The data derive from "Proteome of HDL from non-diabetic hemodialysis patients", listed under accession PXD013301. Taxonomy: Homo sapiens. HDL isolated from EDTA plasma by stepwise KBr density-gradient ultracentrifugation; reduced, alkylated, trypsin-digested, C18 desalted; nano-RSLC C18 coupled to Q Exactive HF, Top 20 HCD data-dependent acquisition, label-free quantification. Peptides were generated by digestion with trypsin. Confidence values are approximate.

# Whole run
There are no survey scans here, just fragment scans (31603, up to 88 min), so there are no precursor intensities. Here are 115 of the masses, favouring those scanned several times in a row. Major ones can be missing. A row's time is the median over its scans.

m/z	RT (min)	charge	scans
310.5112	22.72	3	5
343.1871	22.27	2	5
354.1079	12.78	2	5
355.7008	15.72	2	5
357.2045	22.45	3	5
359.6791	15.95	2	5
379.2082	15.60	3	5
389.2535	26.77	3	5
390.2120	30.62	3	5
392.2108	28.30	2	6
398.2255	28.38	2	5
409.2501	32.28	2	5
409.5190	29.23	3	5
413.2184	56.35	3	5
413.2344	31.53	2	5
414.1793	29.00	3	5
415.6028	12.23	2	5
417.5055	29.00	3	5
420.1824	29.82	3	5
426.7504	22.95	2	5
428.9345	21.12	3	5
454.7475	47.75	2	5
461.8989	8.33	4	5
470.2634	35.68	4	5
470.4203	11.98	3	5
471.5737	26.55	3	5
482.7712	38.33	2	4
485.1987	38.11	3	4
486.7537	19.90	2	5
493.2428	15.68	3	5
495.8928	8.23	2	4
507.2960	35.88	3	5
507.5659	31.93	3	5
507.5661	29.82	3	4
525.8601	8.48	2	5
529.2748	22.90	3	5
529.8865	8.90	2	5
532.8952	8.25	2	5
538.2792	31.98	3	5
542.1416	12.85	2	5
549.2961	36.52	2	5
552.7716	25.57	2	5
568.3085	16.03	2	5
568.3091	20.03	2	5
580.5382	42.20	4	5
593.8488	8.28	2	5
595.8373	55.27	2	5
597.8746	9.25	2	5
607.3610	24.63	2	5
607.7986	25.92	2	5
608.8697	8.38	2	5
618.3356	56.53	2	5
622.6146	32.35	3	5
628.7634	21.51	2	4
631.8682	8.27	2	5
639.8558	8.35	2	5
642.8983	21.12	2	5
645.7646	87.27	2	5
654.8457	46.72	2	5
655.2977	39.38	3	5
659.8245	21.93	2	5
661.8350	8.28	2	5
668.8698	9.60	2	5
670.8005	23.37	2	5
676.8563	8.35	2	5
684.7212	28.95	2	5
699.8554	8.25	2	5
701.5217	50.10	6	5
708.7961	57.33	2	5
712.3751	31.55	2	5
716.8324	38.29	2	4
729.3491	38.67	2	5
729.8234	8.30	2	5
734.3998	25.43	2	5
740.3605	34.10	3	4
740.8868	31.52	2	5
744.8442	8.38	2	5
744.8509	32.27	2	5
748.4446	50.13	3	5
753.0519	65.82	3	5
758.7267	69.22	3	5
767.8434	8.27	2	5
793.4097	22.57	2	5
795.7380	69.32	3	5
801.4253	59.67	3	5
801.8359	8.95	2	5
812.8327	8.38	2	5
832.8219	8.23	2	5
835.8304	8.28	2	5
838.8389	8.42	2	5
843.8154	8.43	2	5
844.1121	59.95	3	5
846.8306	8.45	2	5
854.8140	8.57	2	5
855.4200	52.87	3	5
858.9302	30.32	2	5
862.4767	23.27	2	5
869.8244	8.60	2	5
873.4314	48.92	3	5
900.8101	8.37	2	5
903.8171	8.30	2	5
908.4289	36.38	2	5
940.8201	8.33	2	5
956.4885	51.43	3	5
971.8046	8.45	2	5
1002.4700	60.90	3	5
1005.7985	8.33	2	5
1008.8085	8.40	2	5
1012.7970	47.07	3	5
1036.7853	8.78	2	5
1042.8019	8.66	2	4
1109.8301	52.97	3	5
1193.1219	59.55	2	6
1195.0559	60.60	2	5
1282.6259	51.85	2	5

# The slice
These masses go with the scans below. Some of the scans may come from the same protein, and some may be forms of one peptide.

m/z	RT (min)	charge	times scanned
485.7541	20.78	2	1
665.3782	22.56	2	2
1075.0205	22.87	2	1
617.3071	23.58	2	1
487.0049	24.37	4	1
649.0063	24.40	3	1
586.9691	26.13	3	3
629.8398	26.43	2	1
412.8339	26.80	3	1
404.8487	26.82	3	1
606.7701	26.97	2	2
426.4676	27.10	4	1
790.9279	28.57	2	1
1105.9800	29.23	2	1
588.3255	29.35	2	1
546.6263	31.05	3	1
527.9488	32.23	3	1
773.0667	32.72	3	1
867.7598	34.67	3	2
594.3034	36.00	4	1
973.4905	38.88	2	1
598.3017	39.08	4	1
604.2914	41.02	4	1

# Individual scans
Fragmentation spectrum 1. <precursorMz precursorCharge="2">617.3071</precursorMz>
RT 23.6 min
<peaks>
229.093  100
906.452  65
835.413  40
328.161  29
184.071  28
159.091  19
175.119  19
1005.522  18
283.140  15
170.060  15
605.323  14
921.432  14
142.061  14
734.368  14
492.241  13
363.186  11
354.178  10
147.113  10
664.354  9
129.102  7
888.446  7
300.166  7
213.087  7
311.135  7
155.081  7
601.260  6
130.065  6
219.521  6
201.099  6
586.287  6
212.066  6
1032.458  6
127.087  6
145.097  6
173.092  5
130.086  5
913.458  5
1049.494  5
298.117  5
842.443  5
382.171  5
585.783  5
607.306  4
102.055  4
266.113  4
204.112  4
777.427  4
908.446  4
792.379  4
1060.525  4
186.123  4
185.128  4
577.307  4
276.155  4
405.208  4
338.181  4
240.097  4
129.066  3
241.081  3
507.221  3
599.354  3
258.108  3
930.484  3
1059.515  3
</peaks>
Best match: (cam)-GNVATEISTER
ID confidence: about even
From: Apolipoprotein B-100 (APOB, P04114), if the peptide is right
Fragment matches: 175.119 y1, 405.208 y3, 492.241 y4, 605.323 y5, 734.368 y6, 835.413 y7, 906.452 y8, 1005.522 y9, 229.093 b2, 328.161 b3, 888.446 y8-H2O, 212.066 b2-NH3, 311.135 b3-NH3, 382.171 b4-NH3, 201.099 a2, 300.166 a3, 145.097 int AT-CO, 155.081 int AT-H2O, 173.092 int AT, 102.055 Imm-E

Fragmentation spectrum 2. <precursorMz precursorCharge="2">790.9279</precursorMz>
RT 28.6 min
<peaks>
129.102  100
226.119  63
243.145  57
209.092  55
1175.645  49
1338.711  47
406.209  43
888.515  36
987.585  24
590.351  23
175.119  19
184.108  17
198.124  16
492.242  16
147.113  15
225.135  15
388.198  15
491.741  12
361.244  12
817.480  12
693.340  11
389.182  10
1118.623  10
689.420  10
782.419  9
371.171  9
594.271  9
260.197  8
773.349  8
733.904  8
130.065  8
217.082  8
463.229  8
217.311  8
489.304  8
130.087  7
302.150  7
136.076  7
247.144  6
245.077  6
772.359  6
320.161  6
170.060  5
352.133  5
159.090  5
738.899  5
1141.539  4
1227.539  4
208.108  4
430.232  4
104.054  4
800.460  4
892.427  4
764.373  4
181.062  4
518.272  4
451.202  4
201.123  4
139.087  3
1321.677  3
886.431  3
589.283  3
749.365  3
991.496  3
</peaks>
Best match: NKYGMVAQVTQTLK
ID confidence: almost certain
From: Apolipoprotein B-100 (APOB, P04114)
Fragment matches: 147.113 y1, 260.197 y2, 361.244 y3, 489.304 y4, 590.351 y5, 689.420 y6, 817.480 y7, 888.515 y8, 987.585 y9, 1118.623 y10, 1175.645 y11, 1338.711 y12, 733.904 y13 2+, 243.145 b2, 406.209 b3, 463.229 b4, 594.271 b5, 693.340 b6, 764.373 b7, 892.427 b8, 991.496 b9, 129.102 y1-H2O, 130.087 y1-NH3, 225.135 b2-H2O, 226.119 b2-NH3, 388.198 b3-H2O, 389.182 b3-NH3, 782.419 p-NH3 2+, 201.123 int VT, 352.133 int YGM, 430.232 int VTQT, 451.202 int YGMV, 104.054 Imm-M, 136.076 Imm-Y

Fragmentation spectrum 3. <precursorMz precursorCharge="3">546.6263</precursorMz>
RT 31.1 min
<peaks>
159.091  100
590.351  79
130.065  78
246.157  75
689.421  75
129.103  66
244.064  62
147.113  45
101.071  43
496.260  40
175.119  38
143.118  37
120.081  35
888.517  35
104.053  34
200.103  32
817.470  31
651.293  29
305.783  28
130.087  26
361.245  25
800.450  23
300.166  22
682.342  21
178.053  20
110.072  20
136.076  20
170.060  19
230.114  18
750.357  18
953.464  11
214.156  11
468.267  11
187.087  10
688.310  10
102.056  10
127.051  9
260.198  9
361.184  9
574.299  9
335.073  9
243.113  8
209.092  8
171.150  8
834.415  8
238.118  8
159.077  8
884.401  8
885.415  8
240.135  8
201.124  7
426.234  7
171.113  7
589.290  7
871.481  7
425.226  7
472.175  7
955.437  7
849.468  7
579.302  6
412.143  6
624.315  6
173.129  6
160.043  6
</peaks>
Against scan 2, this peptide measures about 57.02 Da heavier. Recurring here: scan 2's y1, y2, y3, y5, y6, y7 and y8. Moved by the same mass: scan 2's b2 to 300.166, b5 to 651.293, b6 to 750.357.
Best match: (cam)-NKYGMVAQVTQTLK
ID confidence: about even
Other possibilities: NK(cam)YGMVAQVTQTLK (less likely)
The peaks do not settle the modification site.
From: Apolipoprotein B-100 (APOB, P04114), if the peptide is right
Fragment matches for the first candidate: 147.113 y1, 260.198 y2, 361.245 y3, 590.351 y5, 689.421 y6, 817.470 y7, 888.517 y8, 300.166 b2, 651.293 b5, 750.357 b6, 129.103 y1-H2O, 130.087 y1-NH3, 800.450 y7-NH3, 871.481 y8-NH3, 101.071 Imm-Q, 104.053 Imm-M, 136.076 Imm-Y

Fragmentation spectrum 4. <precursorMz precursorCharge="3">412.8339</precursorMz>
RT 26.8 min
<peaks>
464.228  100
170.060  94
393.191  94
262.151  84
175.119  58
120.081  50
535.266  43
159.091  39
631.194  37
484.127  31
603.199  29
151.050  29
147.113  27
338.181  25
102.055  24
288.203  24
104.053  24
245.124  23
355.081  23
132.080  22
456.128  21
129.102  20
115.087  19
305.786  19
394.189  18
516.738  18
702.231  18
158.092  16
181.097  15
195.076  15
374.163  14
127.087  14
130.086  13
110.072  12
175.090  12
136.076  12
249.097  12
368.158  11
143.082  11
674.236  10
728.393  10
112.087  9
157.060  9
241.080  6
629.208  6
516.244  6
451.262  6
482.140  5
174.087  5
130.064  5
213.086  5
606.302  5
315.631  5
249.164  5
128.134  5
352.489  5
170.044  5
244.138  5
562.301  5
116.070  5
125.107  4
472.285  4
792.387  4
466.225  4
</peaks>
Best match: NSEEFAAAMSR plus an aluminium ion in place of three protons (+23.958 Da), site not determined
ID confidence: highly likely
From: Apolipoprotein B-100 (APOB, P04114)
Fragment matches: 175.119 y1, 262.151 y2, 393.191 y3, 464.228 y4, 535.266 y5, 606.302 y6, 355.081 b3, 484.127 b4, 631.194 b5, 702.231 b6, 158.092 y1-NH3, 244.138 y2-H2O, 245.124 y2-NH3, 174.087 a2, 456.128 a4, 603.199 a5, 674.236 a6, 115.087 int AA-CO, 143.082 int AA, 102.055 Imm-E, 104.053 Imm-M, 112.087 Imm-R-NH3, 120.081 Imm-F

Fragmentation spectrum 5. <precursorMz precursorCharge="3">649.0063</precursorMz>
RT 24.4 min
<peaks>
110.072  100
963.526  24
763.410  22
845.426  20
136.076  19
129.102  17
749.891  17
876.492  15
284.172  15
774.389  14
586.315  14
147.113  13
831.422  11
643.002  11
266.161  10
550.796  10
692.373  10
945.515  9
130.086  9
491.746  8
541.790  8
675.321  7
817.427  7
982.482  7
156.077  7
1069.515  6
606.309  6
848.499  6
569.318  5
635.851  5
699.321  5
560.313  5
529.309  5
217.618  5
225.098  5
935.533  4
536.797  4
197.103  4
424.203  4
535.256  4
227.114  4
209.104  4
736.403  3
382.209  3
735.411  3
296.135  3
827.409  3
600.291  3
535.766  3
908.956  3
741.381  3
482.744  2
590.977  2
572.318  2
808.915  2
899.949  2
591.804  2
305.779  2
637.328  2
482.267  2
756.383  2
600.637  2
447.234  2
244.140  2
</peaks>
Best match: SRATLYALSHAVNNYHK
ID confidence: almost certain
From: Apolipoprotein B-100 (APOB, P04114)
Fragment matches: 147.113 y1, 284.172 y2, 447.234 y3, 675.321 y5, 774.389 y6, 845.426 y7, 982.482 y8, 491.746 y8 2+, 1069.515 y9, 591.804 y10 2+, 244.140 b2, 529.309 b5, 692.373 b6, 763.410 b7, 382.209 b7 2+, 876.492 b8, 963.526 b9, 482.267 b9 2+, 550.796 b10 2+, 586.315 b11 2+, 635.851 b12 2+, 749.891 b14 2+, 831.422 b15 2+, 899.949 b16 2+, 129.102 y1-H2O, 130.086 y1-NH3, 266.161 y2-H2O, 227.114 b2-NH3, 945.515 b9-H2O, 541.790 b10-H2O 2+, 741.381 b14-NH3 2+, 735.411 a7, 848.499 a8, 935.533 a9, 643.002 p-H2O 3+, 197.103 int SH-CO, 209.104 int HA, 225.098 int SH, 296.135 int SHA, 110.072 Imm-H, 136.076 Imm-Y

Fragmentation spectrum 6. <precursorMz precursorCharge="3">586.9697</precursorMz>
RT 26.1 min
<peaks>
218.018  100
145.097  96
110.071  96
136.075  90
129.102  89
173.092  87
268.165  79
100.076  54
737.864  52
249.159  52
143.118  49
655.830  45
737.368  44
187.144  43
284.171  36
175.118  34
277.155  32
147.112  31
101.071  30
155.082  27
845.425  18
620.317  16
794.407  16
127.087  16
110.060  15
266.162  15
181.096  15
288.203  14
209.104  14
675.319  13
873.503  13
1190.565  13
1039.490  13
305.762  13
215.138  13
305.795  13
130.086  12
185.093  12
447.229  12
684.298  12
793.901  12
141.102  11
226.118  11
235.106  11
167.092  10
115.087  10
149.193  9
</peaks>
Relative to scan 5, the neutral mass is about 186.11 Da lighter. Recurring here: that scan's y1, y2, y3, y5 and y7.
Best match: ATLYALSH(cam)AVNNYHK
ID confidence: highly likely
From: Apolipoprotein B-100 (APOB, P04114)
Fragment matches: 147.112 y1, 284.171 y2, 447.229 y3, 675.319 y5, 845.425 y7, 1039.490 y8, 620.317 y10 2+, 655.830 y11 2+, 737.368 y12 2+, 793.901 y13 2+, 173.092 b2, 129.102 y1-H2O, 130.086 y1-NH3, 266.162 y2-H2O, 155.082 b2-H2O, 268.165 b3-H2O, 145.097 a2, 187.144 int TL-CO, 215.138 int TL, 235.106 int YA, 249.159 int LY-CO, 277.155 int LY, 110.071 Imm-H, 136.075 Imm-Y, 737.864 y12 2+ isotope, 794.407 y13 2+ isotope

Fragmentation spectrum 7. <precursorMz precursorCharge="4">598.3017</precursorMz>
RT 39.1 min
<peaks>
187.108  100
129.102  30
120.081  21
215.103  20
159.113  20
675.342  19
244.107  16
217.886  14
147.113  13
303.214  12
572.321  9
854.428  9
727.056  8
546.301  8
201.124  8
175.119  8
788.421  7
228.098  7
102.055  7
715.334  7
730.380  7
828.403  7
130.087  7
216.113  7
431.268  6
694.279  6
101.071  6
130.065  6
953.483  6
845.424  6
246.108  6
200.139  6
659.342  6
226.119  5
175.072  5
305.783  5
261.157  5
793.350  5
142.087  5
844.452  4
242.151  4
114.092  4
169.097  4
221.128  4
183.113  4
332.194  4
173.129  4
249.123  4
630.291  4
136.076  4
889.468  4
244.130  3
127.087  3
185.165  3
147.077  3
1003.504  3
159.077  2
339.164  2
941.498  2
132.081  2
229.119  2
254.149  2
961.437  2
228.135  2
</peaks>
Best match: DKDQEVLLQTFLDDASPGDKR
ID confidence: almost certain
From: Apolipoprotein B-100 (APOB, P04114)
Fragment matches: 175.119 y1, 303.214 y2, 572.321 y5, 659.342 y6, 730.380 y7, 845.424 y8, 244.130 b2, 244.107 b4 2+, 715.334 b6, 828.403 b7, 941.498 b8, 226.119 b2-H2O, 101.071 Imm-Q, 102.055 Imm-E, 120.081 Imm-F

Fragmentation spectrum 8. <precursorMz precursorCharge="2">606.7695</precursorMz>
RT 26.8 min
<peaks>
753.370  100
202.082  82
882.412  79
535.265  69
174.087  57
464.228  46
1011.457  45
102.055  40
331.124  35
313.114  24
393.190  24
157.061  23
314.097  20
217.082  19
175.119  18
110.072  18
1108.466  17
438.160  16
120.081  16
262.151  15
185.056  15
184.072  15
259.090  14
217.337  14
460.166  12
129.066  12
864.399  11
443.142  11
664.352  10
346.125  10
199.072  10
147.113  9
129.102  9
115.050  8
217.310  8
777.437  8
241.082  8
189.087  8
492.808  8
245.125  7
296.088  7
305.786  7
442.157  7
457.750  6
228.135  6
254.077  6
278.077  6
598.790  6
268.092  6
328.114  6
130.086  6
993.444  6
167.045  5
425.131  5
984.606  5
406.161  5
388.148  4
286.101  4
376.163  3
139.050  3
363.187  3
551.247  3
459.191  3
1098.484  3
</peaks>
Relative to scan 4, the neutral mass is about 23.96 Da lighter. Shared peaks include scan 4's y1, y2, y3, y4 and y5. Moved by the same mass: that scan's b3 to 331.124, b4 to 460.166.
Best match: NSEEFAAAMSR
ID confidence: almost certain
From: Apolipoprotein B-100 (APOB, P04114)
Fragment matches: 175.119 y1, 262.151 y2, 393.190 y3, 464.228 y4, 535.265 y5, 753.370 y7, 882.412 y8, 1011.457 y9, 1098.484 y10, 202.082 b2, 331.124 b3, 460.166 b4, 245.125 y2-NH3, 376.163 y3-NH3, 864.399 y8-H2O, 993.444 y9-H2O, 184.072 b2-H2O, 185.056 b2-NH3, 313.114 b3-H2O, 314.097 b3-NH3, 442.157 b4-H2O, 443.142 b4-NH3, 174.087 a2, 189.087 int SE-CO, 199.072 int SE-H2O, 217.082 int SE, 241.082 int EE-H2O, 259.090 int EE, 328.114 int SEE-H2O, 346.125 int SEE, 388.148 int EEF-H2O, 406.161 int EEF, 102.055 Imm-E, 120.081 Imm-F

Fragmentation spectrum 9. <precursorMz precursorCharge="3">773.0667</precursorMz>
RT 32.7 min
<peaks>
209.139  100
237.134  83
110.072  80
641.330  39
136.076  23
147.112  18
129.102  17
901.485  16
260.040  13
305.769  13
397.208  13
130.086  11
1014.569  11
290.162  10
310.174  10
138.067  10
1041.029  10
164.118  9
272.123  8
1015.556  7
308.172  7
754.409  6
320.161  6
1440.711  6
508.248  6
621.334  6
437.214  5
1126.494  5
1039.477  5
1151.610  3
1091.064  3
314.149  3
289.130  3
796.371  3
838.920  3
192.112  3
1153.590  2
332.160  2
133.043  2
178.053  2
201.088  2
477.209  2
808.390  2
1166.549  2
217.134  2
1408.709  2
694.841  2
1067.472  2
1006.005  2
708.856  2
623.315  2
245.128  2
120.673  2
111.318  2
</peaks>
Best match: HVAEAIC(cam)KEQHLFLPFSYK
ID confidence: almost certain
From: Apolipoprotein B-100 (APOB, P04114)
Fragment matches: 147.112 y1, 310.174 y2, 397.208 y3, 641.330 y5, 754.409 y6, 901.485 y7, 1014.569 y8, 1151.610 y9, 1408.709 y11, 1041.029 y17 2+, 237.134 b2, 308.172 b3, 437.214 b4, 508.248 b5, 621.334 b6, 1166.549 b10, 708.856 b12 2+, 838.920 b14 2+, 129.102 y1-H2O, 130.086 y1-NH3, 623.315 y5-H2O, 290.162 b3-H2O, 209.139 a2, 201.088 int AE, 217.134 int PF-CO, 245.128 int PF, 272.123 int AEA, 289.130 int C(cam)K, 314.149 int PFS-H2O, 332.160 int PFS, 110.072 Imm-H, 133.043 Imm-C(cam), 136.076 Imm-Y

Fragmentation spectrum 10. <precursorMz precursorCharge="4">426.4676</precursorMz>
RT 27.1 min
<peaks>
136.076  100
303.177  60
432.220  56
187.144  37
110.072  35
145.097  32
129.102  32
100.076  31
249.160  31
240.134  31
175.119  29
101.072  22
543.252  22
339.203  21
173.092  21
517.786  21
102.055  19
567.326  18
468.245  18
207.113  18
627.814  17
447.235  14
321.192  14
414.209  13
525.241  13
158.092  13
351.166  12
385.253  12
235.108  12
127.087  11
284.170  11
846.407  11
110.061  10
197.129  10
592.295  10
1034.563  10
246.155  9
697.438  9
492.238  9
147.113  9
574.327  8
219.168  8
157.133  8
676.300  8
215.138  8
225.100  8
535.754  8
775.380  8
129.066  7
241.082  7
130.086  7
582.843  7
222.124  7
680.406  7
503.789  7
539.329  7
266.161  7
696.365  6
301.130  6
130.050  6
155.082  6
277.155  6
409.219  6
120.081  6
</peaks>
Compared with scan 6, this peptide measures about 56.05 Da lighter. Shared peaks include scan 6's b2, y1, y2 and y3. Shifted by that mass, divided by the ion's charge: that scan's y10 2+ to 592.295, y11 2+ to 627.814.
Best match: ATLYALSHAVNN(deam)YHK
ID confidence: about even
Other possibilities: ATLYALSHAVN(deam)NYHK (about even)
The peaks do not settle the modification site.
From: Apolipoprotein B-100 (APOB, P04114)
Fragment matches for the first candidate: 147.113 y1, 284.170 y2, 447.235 y3, 676.300 y5, 775.380 y6, 846.407 y7, 492.238 y8 2+, 535.754 y9 2+, 592.295 y10 2+, 627.814 y11 2+, 173.092 b2, 129.102 y1-H2O, 130.086 y1-NH3, 266.161 y2-H2O, 155.082 b2-H2O, 145.097 a2, 409.219 int ALSH, 110.072 Imm-H, 136.076 Imm-Y

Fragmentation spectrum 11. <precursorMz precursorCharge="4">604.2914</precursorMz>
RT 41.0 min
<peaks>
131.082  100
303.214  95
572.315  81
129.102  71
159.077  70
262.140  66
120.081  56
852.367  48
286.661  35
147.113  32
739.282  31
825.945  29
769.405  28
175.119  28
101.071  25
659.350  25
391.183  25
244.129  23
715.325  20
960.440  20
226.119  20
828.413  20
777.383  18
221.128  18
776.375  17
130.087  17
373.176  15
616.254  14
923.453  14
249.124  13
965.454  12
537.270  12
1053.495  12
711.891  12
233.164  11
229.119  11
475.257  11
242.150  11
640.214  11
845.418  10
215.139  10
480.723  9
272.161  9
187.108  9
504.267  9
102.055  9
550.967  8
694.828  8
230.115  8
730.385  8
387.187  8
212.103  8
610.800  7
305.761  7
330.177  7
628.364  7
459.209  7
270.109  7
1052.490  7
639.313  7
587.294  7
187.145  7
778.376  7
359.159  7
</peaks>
Relative to scan 7, the neutral mass is about 23.96 Da heavier. Shared peaks include scan 7's b2, y1, y2, y5, y6, y7 and y8. Moved by the same mass: that scan's b6 to 739.282, b7 to 852.367, b8 to 965.454.
Best match: DKDQEVLLQTFLDDASPGDKR with an aluminium ion in place of three protons (+23.958 Da); the site is not settled
ID confidence: highly likely
From: Apolipoprotein B-100 (APOB, P04114)
Fragment matches: 175.119 y1, 303.214 y2, 475.257 y4, 572.315 y5, 286.661 y5 2+, 659.350 y6, 330.177 y6 2+, 730.385 y7, 845.418 y8, 960.440 y9, 480.723 y9 2+, 537.270 y10 2+, 610.800 y11 2+, 244.129 b2, 359.159 b3, 640.214 b5, 739.282 b6, 852.367 b7, 965.454 b8, 226.119 b2-H2O, 776.375 b13-H2O 2+, 131.082 int AS-CO, 159.077 int AS, 212.103 int QT-H2O, 221.128 int TF-CO, 229.119 int LD, 230.115 int QT, 242.150 int LQ, 249.124 int TF, 270.109 int PGD, 101.071 Imm-Q, 120.081 Imm-F

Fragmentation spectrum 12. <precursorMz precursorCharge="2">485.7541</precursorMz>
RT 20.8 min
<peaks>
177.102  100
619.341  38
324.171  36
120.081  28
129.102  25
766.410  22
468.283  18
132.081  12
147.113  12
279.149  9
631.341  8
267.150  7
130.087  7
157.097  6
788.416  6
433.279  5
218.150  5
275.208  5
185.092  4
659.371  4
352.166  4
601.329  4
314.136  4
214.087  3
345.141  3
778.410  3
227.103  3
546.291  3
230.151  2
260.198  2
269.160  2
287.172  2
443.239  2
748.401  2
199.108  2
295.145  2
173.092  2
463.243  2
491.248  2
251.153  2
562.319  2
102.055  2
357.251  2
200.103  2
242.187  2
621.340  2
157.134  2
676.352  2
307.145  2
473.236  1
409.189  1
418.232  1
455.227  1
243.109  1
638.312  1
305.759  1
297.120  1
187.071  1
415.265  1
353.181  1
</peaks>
Best match: (cam)-FFGEGTKK
ID confidence: highly likely
From: Apolipoprotein B-100 (APOB, P04114)
Fragment matches: 147.113 y1, 275.208 y2, 433.279 y4, 562.319 y5, 619.341 y6, 766.410 y7, 352.166 b2, 409.189 b3, 129.102 y1-H2O, 130.087 y1-NH3, 415.265 y4-H2O, 601.329 y6-H2O, 748.401 y7-H2O, 177.102 a1, 324.171 a2, 187.071 int GE, 230.151 int TK, 269.160 int GTK-H2O, 287.172 int GTK, 345.141 int GEGT, 102.055 Imm-E, 120.081 Imm-F

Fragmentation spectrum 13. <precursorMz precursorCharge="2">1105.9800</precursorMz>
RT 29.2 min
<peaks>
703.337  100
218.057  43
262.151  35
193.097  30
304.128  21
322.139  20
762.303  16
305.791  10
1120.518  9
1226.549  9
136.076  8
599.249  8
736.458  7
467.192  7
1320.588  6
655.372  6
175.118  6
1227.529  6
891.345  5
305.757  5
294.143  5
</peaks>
Best match: (cam)-YTYNYEAESSSGVPGTADSR
ID confidence: about even
From: Apolipoprotein B-100 (APOB, P04114), if the peptide is right
Fragment matches: 175.118 y1, 262.151 y2, 703.337 y7, 1120.518 y12, 1320.588 y14, 322.139 b2, 599.249 b4, 762.303 b5, 891.345 b6, 304.128 b2-H2O, 467.192 b3-H2O, 193.097 a1, 294.143 a2, 136.076 Imm-Y

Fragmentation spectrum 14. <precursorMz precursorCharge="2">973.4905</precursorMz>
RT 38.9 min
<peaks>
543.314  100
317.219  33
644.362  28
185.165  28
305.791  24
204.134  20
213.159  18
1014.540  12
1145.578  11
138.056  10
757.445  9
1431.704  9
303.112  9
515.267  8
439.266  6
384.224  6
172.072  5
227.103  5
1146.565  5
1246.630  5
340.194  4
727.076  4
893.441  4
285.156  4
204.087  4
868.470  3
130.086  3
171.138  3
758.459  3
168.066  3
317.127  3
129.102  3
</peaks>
Best match: no reliable match

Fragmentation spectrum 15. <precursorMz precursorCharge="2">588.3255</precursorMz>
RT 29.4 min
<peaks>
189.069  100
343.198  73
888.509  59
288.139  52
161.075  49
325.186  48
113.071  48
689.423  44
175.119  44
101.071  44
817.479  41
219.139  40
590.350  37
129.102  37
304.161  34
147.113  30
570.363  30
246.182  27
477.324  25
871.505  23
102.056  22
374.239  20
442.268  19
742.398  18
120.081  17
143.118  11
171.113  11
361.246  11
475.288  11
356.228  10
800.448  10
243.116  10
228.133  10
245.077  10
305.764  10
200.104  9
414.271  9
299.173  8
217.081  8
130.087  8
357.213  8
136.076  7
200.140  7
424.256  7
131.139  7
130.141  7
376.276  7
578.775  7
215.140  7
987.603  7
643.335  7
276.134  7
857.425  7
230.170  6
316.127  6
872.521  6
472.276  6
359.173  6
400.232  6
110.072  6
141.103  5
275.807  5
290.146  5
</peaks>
Against scan 2, the neutral mass is about 405.20 Da lighter. Recurring here: scan 2's y1, y3, y5, y6, y7 and y8. Moved by the same mass: scan 2's b5 to 189.069 (b2 here), b6 to 288.139 (b3 here), b7 to 359.173 (b4 here).
Best match: GMVAQVTQTLK
ID confidence: almost certain
From: Apolipoprotein B-100 (APOB, P04114)
Fragment matches: 147.113 y1, 361.246 y3, 590.350 y5, 689.423 y6, 817.479 y7, 888.509 y8, 189.069 b2, 288.139 b3, 359.173 b4, 129.102 y1-H2O, 130.087 y1-NH3, 472.276 y4-NH3, 800.448 y7-NH3, 400.232 y7-H2O 2+, 871.505 y8-NH3, 161.075 a2, 299.173 int VAQ, 325.186 int QTL-H2O, 343.198 int QTL, 101.071 Imm-Q

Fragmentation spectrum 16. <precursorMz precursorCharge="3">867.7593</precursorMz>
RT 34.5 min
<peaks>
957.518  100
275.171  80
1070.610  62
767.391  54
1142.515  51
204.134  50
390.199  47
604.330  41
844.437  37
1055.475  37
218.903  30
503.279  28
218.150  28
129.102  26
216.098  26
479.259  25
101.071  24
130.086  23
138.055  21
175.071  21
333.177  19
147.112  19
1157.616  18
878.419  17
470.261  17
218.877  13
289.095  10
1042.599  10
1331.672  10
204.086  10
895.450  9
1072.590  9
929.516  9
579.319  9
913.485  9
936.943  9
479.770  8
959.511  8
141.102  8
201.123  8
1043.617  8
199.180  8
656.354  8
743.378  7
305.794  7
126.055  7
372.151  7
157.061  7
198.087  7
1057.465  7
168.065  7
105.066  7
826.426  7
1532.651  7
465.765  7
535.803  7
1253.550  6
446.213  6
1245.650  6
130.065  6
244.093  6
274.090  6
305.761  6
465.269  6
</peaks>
Best match: GMTRPLSTLISSSQSC(cam)QYTLD(cam)AK
ID confidence: more likely than not
From: Apolipoprotein B-100 (APOB, P04114), if the peptide is right
Fragment matches: 147.112 y1, 218.150 y2, 390.199 y3, 503.279 y4, 604.330 y5, 767.391 y6, 895.450 y7, 1055.475 y8, 1142.515 y9, 446.213 b4, 656.354 b6, 743.378 b7, 844.437 b8, 957.518 b9, 479.259 b9 2+, 1070.610 b10, 535.803 b10 2+, 1157.616 b11, 579.319 b11 2+, 129.102 y1-H2O, 130.086 y1-NH3, 201.123 y2-NH3, 878.419 y7-NH3, 1253.550 y10-NH3, 826.426 b8-H2O, 470.261 b9-H2O 2+, 929.516 a9, 1042.599 a10, 157.061 int SS-H2O, 175.071 int SS, 198.087 int SQ-H2O, 216.098 int SQ, 244.093 int D(cam)A, 289.095 int C(cam)Q, 101.071 Imm-Q

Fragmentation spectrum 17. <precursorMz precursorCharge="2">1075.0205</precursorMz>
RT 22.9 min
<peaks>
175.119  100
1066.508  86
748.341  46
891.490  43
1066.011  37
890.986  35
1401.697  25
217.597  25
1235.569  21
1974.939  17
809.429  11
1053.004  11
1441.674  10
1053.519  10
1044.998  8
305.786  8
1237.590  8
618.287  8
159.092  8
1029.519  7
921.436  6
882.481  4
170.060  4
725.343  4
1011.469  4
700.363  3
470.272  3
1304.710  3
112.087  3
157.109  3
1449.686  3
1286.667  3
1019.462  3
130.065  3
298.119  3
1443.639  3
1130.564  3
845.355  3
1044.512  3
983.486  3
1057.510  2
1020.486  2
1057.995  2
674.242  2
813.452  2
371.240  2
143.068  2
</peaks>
Best match: KGNVATEISTERDLGQC(cam)DR
ID confidence: highly likely
From: Apolipoprotein B-100 (APOB, P04114)
Fragment matches: 175.119 y1, 748.341 y6, 1019.462 y8, 1449.686 y12, 725.343 y12 2+, 470.272 b5, 700.363 b7, 813.452 b8, 1130.564 b11, 1286.667 b12, 1401.697 b13, 1974.939 b18, 157.109 y1-H2O, 845.355 y7-H2O, 882.481 b9-H2O, 921.436 b17-H2O 2+, 1066.011 p-H2O 2+, 1066.508 p-NH3 2+, 112.087 Imm-R-NH3

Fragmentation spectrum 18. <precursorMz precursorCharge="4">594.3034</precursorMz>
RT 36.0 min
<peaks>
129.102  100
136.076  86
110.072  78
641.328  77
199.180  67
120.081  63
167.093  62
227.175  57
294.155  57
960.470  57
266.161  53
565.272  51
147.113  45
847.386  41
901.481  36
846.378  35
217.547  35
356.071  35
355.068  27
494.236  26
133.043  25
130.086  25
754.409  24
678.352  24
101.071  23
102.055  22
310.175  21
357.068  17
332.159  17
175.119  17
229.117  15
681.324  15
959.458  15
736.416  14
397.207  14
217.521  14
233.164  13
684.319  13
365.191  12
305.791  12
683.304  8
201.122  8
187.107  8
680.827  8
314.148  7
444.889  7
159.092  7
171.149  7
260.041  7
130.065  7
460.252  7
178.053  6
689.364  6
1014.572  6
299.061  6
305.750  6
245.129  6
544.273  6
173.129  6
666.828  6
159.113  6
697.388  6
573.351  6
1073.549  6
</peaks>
Best match: H(cam)VAEAIC(cam)KEQHLFLPFSYK
ID confidence: about even
Other possibilities: (cam)-HVAEAIC(cam)KEQHLFLPFSYK (less likely)
The peaks do not settle the modification site.
From: Apolipoprotein B-100 (APOB, P04114), if the peptide is right
Fragment matches for the first candidate: 147.113 y1, 310.175 y2, 397.207 y3, 544.273 y4, 641.328 y5, 754.409 y6, 901.481 y7, 1014.572 y8, 294.155 b2, 365.191 b3, 494.236 b4, 565.272 b5, 678.352 b6, 680.827 b11 2+, 129.102 y1-H2O, 130.086 y1-NH3, 167.093 a1, 266.161 a2, 245.129 int PF, 314.148 int PFS-H2O, 332.159 int PFS, 101.071 Imm-Q, 102.055 Imm-E, 110.072 Imm-H, 120.081 Imm-F, 133.043 Imm-C(cam), 136.076 Imm-Y

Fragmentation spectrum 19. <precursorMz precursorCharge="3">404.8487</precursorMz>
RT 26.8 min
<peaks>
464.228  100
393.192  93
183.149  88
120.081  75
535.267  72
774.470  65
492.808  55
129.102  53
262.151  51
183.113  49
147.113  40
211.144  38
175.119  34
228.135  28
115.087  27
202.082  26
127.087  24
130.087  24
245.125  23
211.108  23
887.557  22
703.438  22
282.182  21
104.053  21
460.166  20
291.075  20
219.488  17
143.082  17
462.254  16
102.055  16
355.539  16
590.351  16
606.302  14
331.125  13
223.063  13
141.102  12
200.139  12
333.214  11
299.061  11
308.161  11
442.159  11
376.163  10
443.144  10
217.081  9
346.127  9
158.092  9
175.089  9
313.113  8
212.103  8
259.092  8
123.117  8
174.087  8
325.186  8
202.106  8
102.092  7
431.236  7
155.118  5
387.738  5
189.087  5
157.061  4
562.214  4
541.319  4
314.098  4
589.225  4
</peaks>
The same neutral mass as scan 8, in a different charge state and at about the same time. Shared peaks include scan 8's b2, b3, b4, y1, y2, y3, y4 and y5.
Best match: NSEEFAAAMSR
ID confidence: almost certain
From: Apolipoprotein B-100 (APOB, P04114)
Fragment matches: 175.119 y1, 262.151 y2, 393.192 y3, 464.228 y4, 535.267 y5, 606.302 y6, 202.082 b2, 331.125 b3, 460.166 b4, 158.092 y1-NH3, 245.125 y2-NH3, 376.163 y3-NH3, 313.113 b3-H2O, 314.098 b3-NH3, 442.159 b4-H2O, 443.144 b4-NH3, 589.225 b5-H2O, 174.087 a2, 115.087 int AA-CO, 143.082 int AA, 189.087 int SE-CO, 217.081 int SE, 259.092 int EE, 346.127 int SEE, 102.055 Imm-E, 104.053 Imm-M, 120.081 Imm-F
Likely interfering peptide: INPLALKESVK [z=3] - 147.113 y1, 228.135 b2, 325.186 b3, 333.214 y3, 462.254 y4, 590.351 y5, 703.438 y6, 774.470 y7, 887.557 y8

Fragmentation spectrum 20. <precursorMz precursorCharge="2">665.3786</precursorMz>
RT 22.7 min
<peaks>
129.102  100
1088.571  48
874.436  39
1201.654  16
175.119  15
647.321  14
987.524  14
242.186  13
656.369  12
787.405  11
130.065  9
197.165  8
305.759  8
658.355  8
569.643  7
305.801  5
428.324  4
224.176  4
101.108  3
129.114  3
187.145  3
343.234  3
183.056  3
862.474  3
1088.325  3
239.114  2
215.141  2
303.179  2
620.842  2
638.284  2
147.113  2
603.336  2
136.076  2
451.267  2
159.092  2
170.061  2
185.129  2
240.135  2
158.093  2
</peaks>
Best match: KLTISEQNIQR
ID confidence: almost certain
From: Apolipoprotein B-100 (APOB, P04114)
Fragment matches: 175.119 y1, 303.179 y2, 787.405 y6, 874.436 y7, 987.524 y8, 1088.571 y9, 1201.654 y10, 242.186 b2, 343.234 b3, 158.093 y1-NH3, 224.176 b2-H2O, 101.108 a1, 656.369 p-H2O 2+, 187.145 int LT-CO, 215.141 int LT, 129.114 Imm-R

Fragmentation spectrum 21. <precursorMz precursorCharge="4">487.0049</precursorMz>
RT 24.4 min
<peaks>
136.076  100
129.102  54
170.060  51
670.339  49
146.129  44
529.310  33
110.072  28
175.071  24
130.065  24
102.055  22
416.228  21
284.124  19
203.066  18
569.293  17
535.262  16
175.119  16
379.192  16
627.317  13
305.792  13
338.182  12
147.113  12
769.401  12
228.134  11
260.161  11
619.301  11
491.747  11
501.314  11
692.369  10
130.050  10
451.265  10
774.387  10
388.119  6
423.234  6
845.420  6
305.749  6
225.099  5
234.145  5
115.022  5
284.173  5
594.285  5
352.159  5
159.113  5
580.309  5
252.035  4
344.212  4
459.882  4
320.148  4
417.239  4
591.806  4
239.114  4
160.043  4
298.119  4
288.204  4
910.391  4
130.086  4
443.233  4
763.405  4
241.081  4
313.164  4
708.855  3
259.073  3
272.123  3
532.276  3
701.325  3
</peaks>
Same neutral mass as scan 5, in a different charge state and at about the same time. The peaks in common include that scan's b6, b7, y1, y2, y6, y7, y8 2+ and y10 2+.
Best match: SRATLYALSHAVNNYHK
ID confidence: almost certain
From: Apolipoprotein B-100 (APOB, P04114)
Fragment matches: 147.113 y1, 284.173 y2, 774.387 y6, 845.420 y7, 491.747 y8 2+, 535.262 y9 2+, 591.806 y10 2+, 627.317 y11 2+, 708.855 y12 2+, 416.228 b4, 529.310 b5, 692.369 b6, 763.405 b7, 129.102 y1-H2O, 130.086 y1-NH3, 379.192 y6-NH3 2+, 338.182 b6-NH3 2+, 501.314 a5, 110.072 Imm-H, 136.076 Imm-Y

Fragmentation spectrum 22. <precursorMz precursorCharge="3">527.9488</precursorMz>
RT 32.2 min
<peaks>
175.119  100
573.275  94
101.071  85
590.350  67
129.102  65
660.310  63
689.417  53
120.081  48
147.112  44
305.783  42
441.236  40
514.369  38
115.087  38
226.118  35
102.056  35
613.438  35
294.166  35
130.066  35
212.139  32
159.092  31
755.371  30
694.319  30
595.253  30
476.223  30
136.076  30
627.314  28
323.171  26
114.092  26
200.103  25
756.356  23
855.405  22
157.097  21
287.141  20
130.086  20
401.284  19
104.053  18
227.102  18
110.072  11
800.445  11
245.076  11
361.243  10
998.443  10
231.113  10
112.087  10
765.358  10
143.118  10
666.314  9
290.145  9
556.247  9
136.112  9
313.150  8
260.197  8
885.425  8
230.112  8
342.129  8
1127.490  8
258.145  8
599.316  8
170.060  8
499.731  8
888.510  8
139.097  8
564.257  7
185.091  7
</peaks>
Compared with scan 2, the neutral mass is about 0.98 Da heavier. Recurring here: that scan's y1, y2, y3, y5, y6 and y8. Moved by the same mass: that scan's b5 to 595.253, b6 to 694.319, b7 to 765.358.
Best match: N(deam)KYGMVAQVTQTLK
ID confidence: almost certain
From: Apolipoprotein B-100 (APOB, P04114)
Fragment matches: 147.112 y1, 260.197 y2, 361.243 y3, 590.350 y5, 689.417 y6, 888.510 y8, 595.253 b5, 694.319 b6, 765.358 b7, 129.102 y1-H2O, 130.086 y1-NH3, 800.445 y7-NH3, 226.118 b2-H2O, 227.102 b2-NH3, 101.071 Imm-Q, 104.053 Imm-M, 136.076 Imm-Y

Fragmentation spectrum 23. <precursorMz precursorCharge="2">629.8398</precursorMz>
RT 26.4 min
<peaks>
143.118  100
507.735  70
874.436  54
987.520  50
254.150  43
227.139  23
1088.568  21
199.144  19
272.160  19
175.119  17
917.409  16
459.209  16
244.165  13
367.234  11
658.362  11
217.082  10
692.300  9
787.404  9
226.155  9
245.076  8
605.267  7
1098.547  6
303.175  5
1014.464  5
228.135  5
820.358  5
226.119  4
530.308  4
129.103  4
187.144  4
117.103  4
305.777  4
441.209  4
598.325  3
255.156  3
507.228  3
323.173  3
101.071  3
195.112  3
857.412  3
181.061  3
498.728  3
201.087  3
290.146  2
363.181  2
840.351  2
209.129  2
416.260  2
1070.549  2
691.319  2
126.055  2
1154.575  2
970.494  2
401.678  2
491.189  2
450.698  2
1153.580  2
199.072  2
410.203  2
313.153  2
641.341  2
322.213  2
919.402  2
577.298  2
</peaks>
Against scan 20, this peptide measures about 71.08 Da lighter. The peaks in common include that scan's y1, y2, y6, y7, y8 and y9. Shifted by that mass: that scan's b3 to 272.160 (b2 here).
Best match: (cam)-LTISEQNIQR
ID confidence: highly likely
From: Apolipoprotein B-100 (APOB, P04114)
Fragment matches: 175.119 y1, 303.175 y2, 416.260 y3, 530.308 y4, 658.362 y5, 787.404 y6, 874.436 y7, 987.520 y8, 1088.568 y9, 272.160 b2, 641.341 y5-NH3, 857.412 y7-NH3, 970.494 y8-NH3, 1070.549 y9-H2O, 254.150 b2-H2O, 367.234 b3-H2O, 143.118 a1, 244.165 a2, 199.072 int SE-H2O, 217.082 int SE, 228.135 int NI, 101.071 Imm-Q

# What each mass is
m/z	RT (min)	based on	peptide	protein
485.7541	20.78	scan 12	(cam)-FFGEGTKK	APOB
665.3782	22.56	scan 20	KLTISEQNIQR	APOB
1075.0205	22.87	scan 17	KGNVATEISTERDLGQC(cam)DR	APOB
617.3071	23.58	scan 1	(cam)-GNVATEISTER (uncertain)	APOB, if the peptide is right
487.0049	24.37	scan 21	SRATLYALSHAVNNYHK	APOB
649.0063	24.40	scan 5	SRATLYALSHAVNNYHK	APOB
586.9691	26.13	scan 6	ATLYALSH(cam)AVNNYHK	APOB
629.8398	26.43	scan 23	(cam)-LTISEQNIQR	APOB
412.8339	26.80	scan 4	NSEEFAAAMSR plus an aluminium ion in place of three protons (+23.958 Da), site not determined	APOB
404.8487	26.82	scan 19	NSEEFAAAMSR	APOB
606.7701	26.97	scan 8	NSEEFAAAMSR	APOB
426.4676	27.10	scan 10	ATLYALSHAVNN(deam)YHK (site uncertain)	APOB
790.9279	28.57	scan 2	NKYGMVAQVTQTLK	APOB
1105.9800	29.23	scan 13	(cam)-YTYNYEAESSSGVPGTADSR (only a guess)	APOB, if the peptide is right
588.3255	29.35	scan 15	GMVAQVTQTLK	APOB
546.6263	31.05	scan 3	(cam)-NKYGMVAQVTQTLK (uncertain)	APOB, if the peptide is right
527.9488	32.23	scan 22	N(deam)KYGMVAQVTQTLK	APOB
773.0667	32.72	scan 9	HVAEAIC(cam)KEQHLFLPFSYK	APOB
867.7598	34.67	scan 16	GMTRPLSTLISSSQSC(cam)QYTLD(cam)AK (uncertain)	APOB, if the peptide is right
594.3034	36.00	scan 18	H(cam)VAEAIC(cam)KEQHLFLPFSYK (only a guess)	APOB, if the peptide is right
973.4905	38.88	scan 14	no label	-
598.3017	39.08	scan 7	DKDQEVLLQTFLDDASPGDKR	APOB
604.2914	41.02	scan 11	DKDQEVLLQTFLDDASPGDKR with an aluminium ion in place of three protons (+23.958 Da); the site is not settled	APOB

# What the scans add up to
- Scans 2, 4, 5, 6, 7, 8, 9, 10, 11, 12, 15, 17, 19, 20, 21, 22 and 23: 11 peptides of Apolipoprotein B-100 (APOB, P04114). These scans cover residues 118-128, 196-214, 255-287, 298-305, 334-344, 438-454 and 538-558 of its 4563 residues. Scans 1, 3, 13, 16 and 18 may belong here too.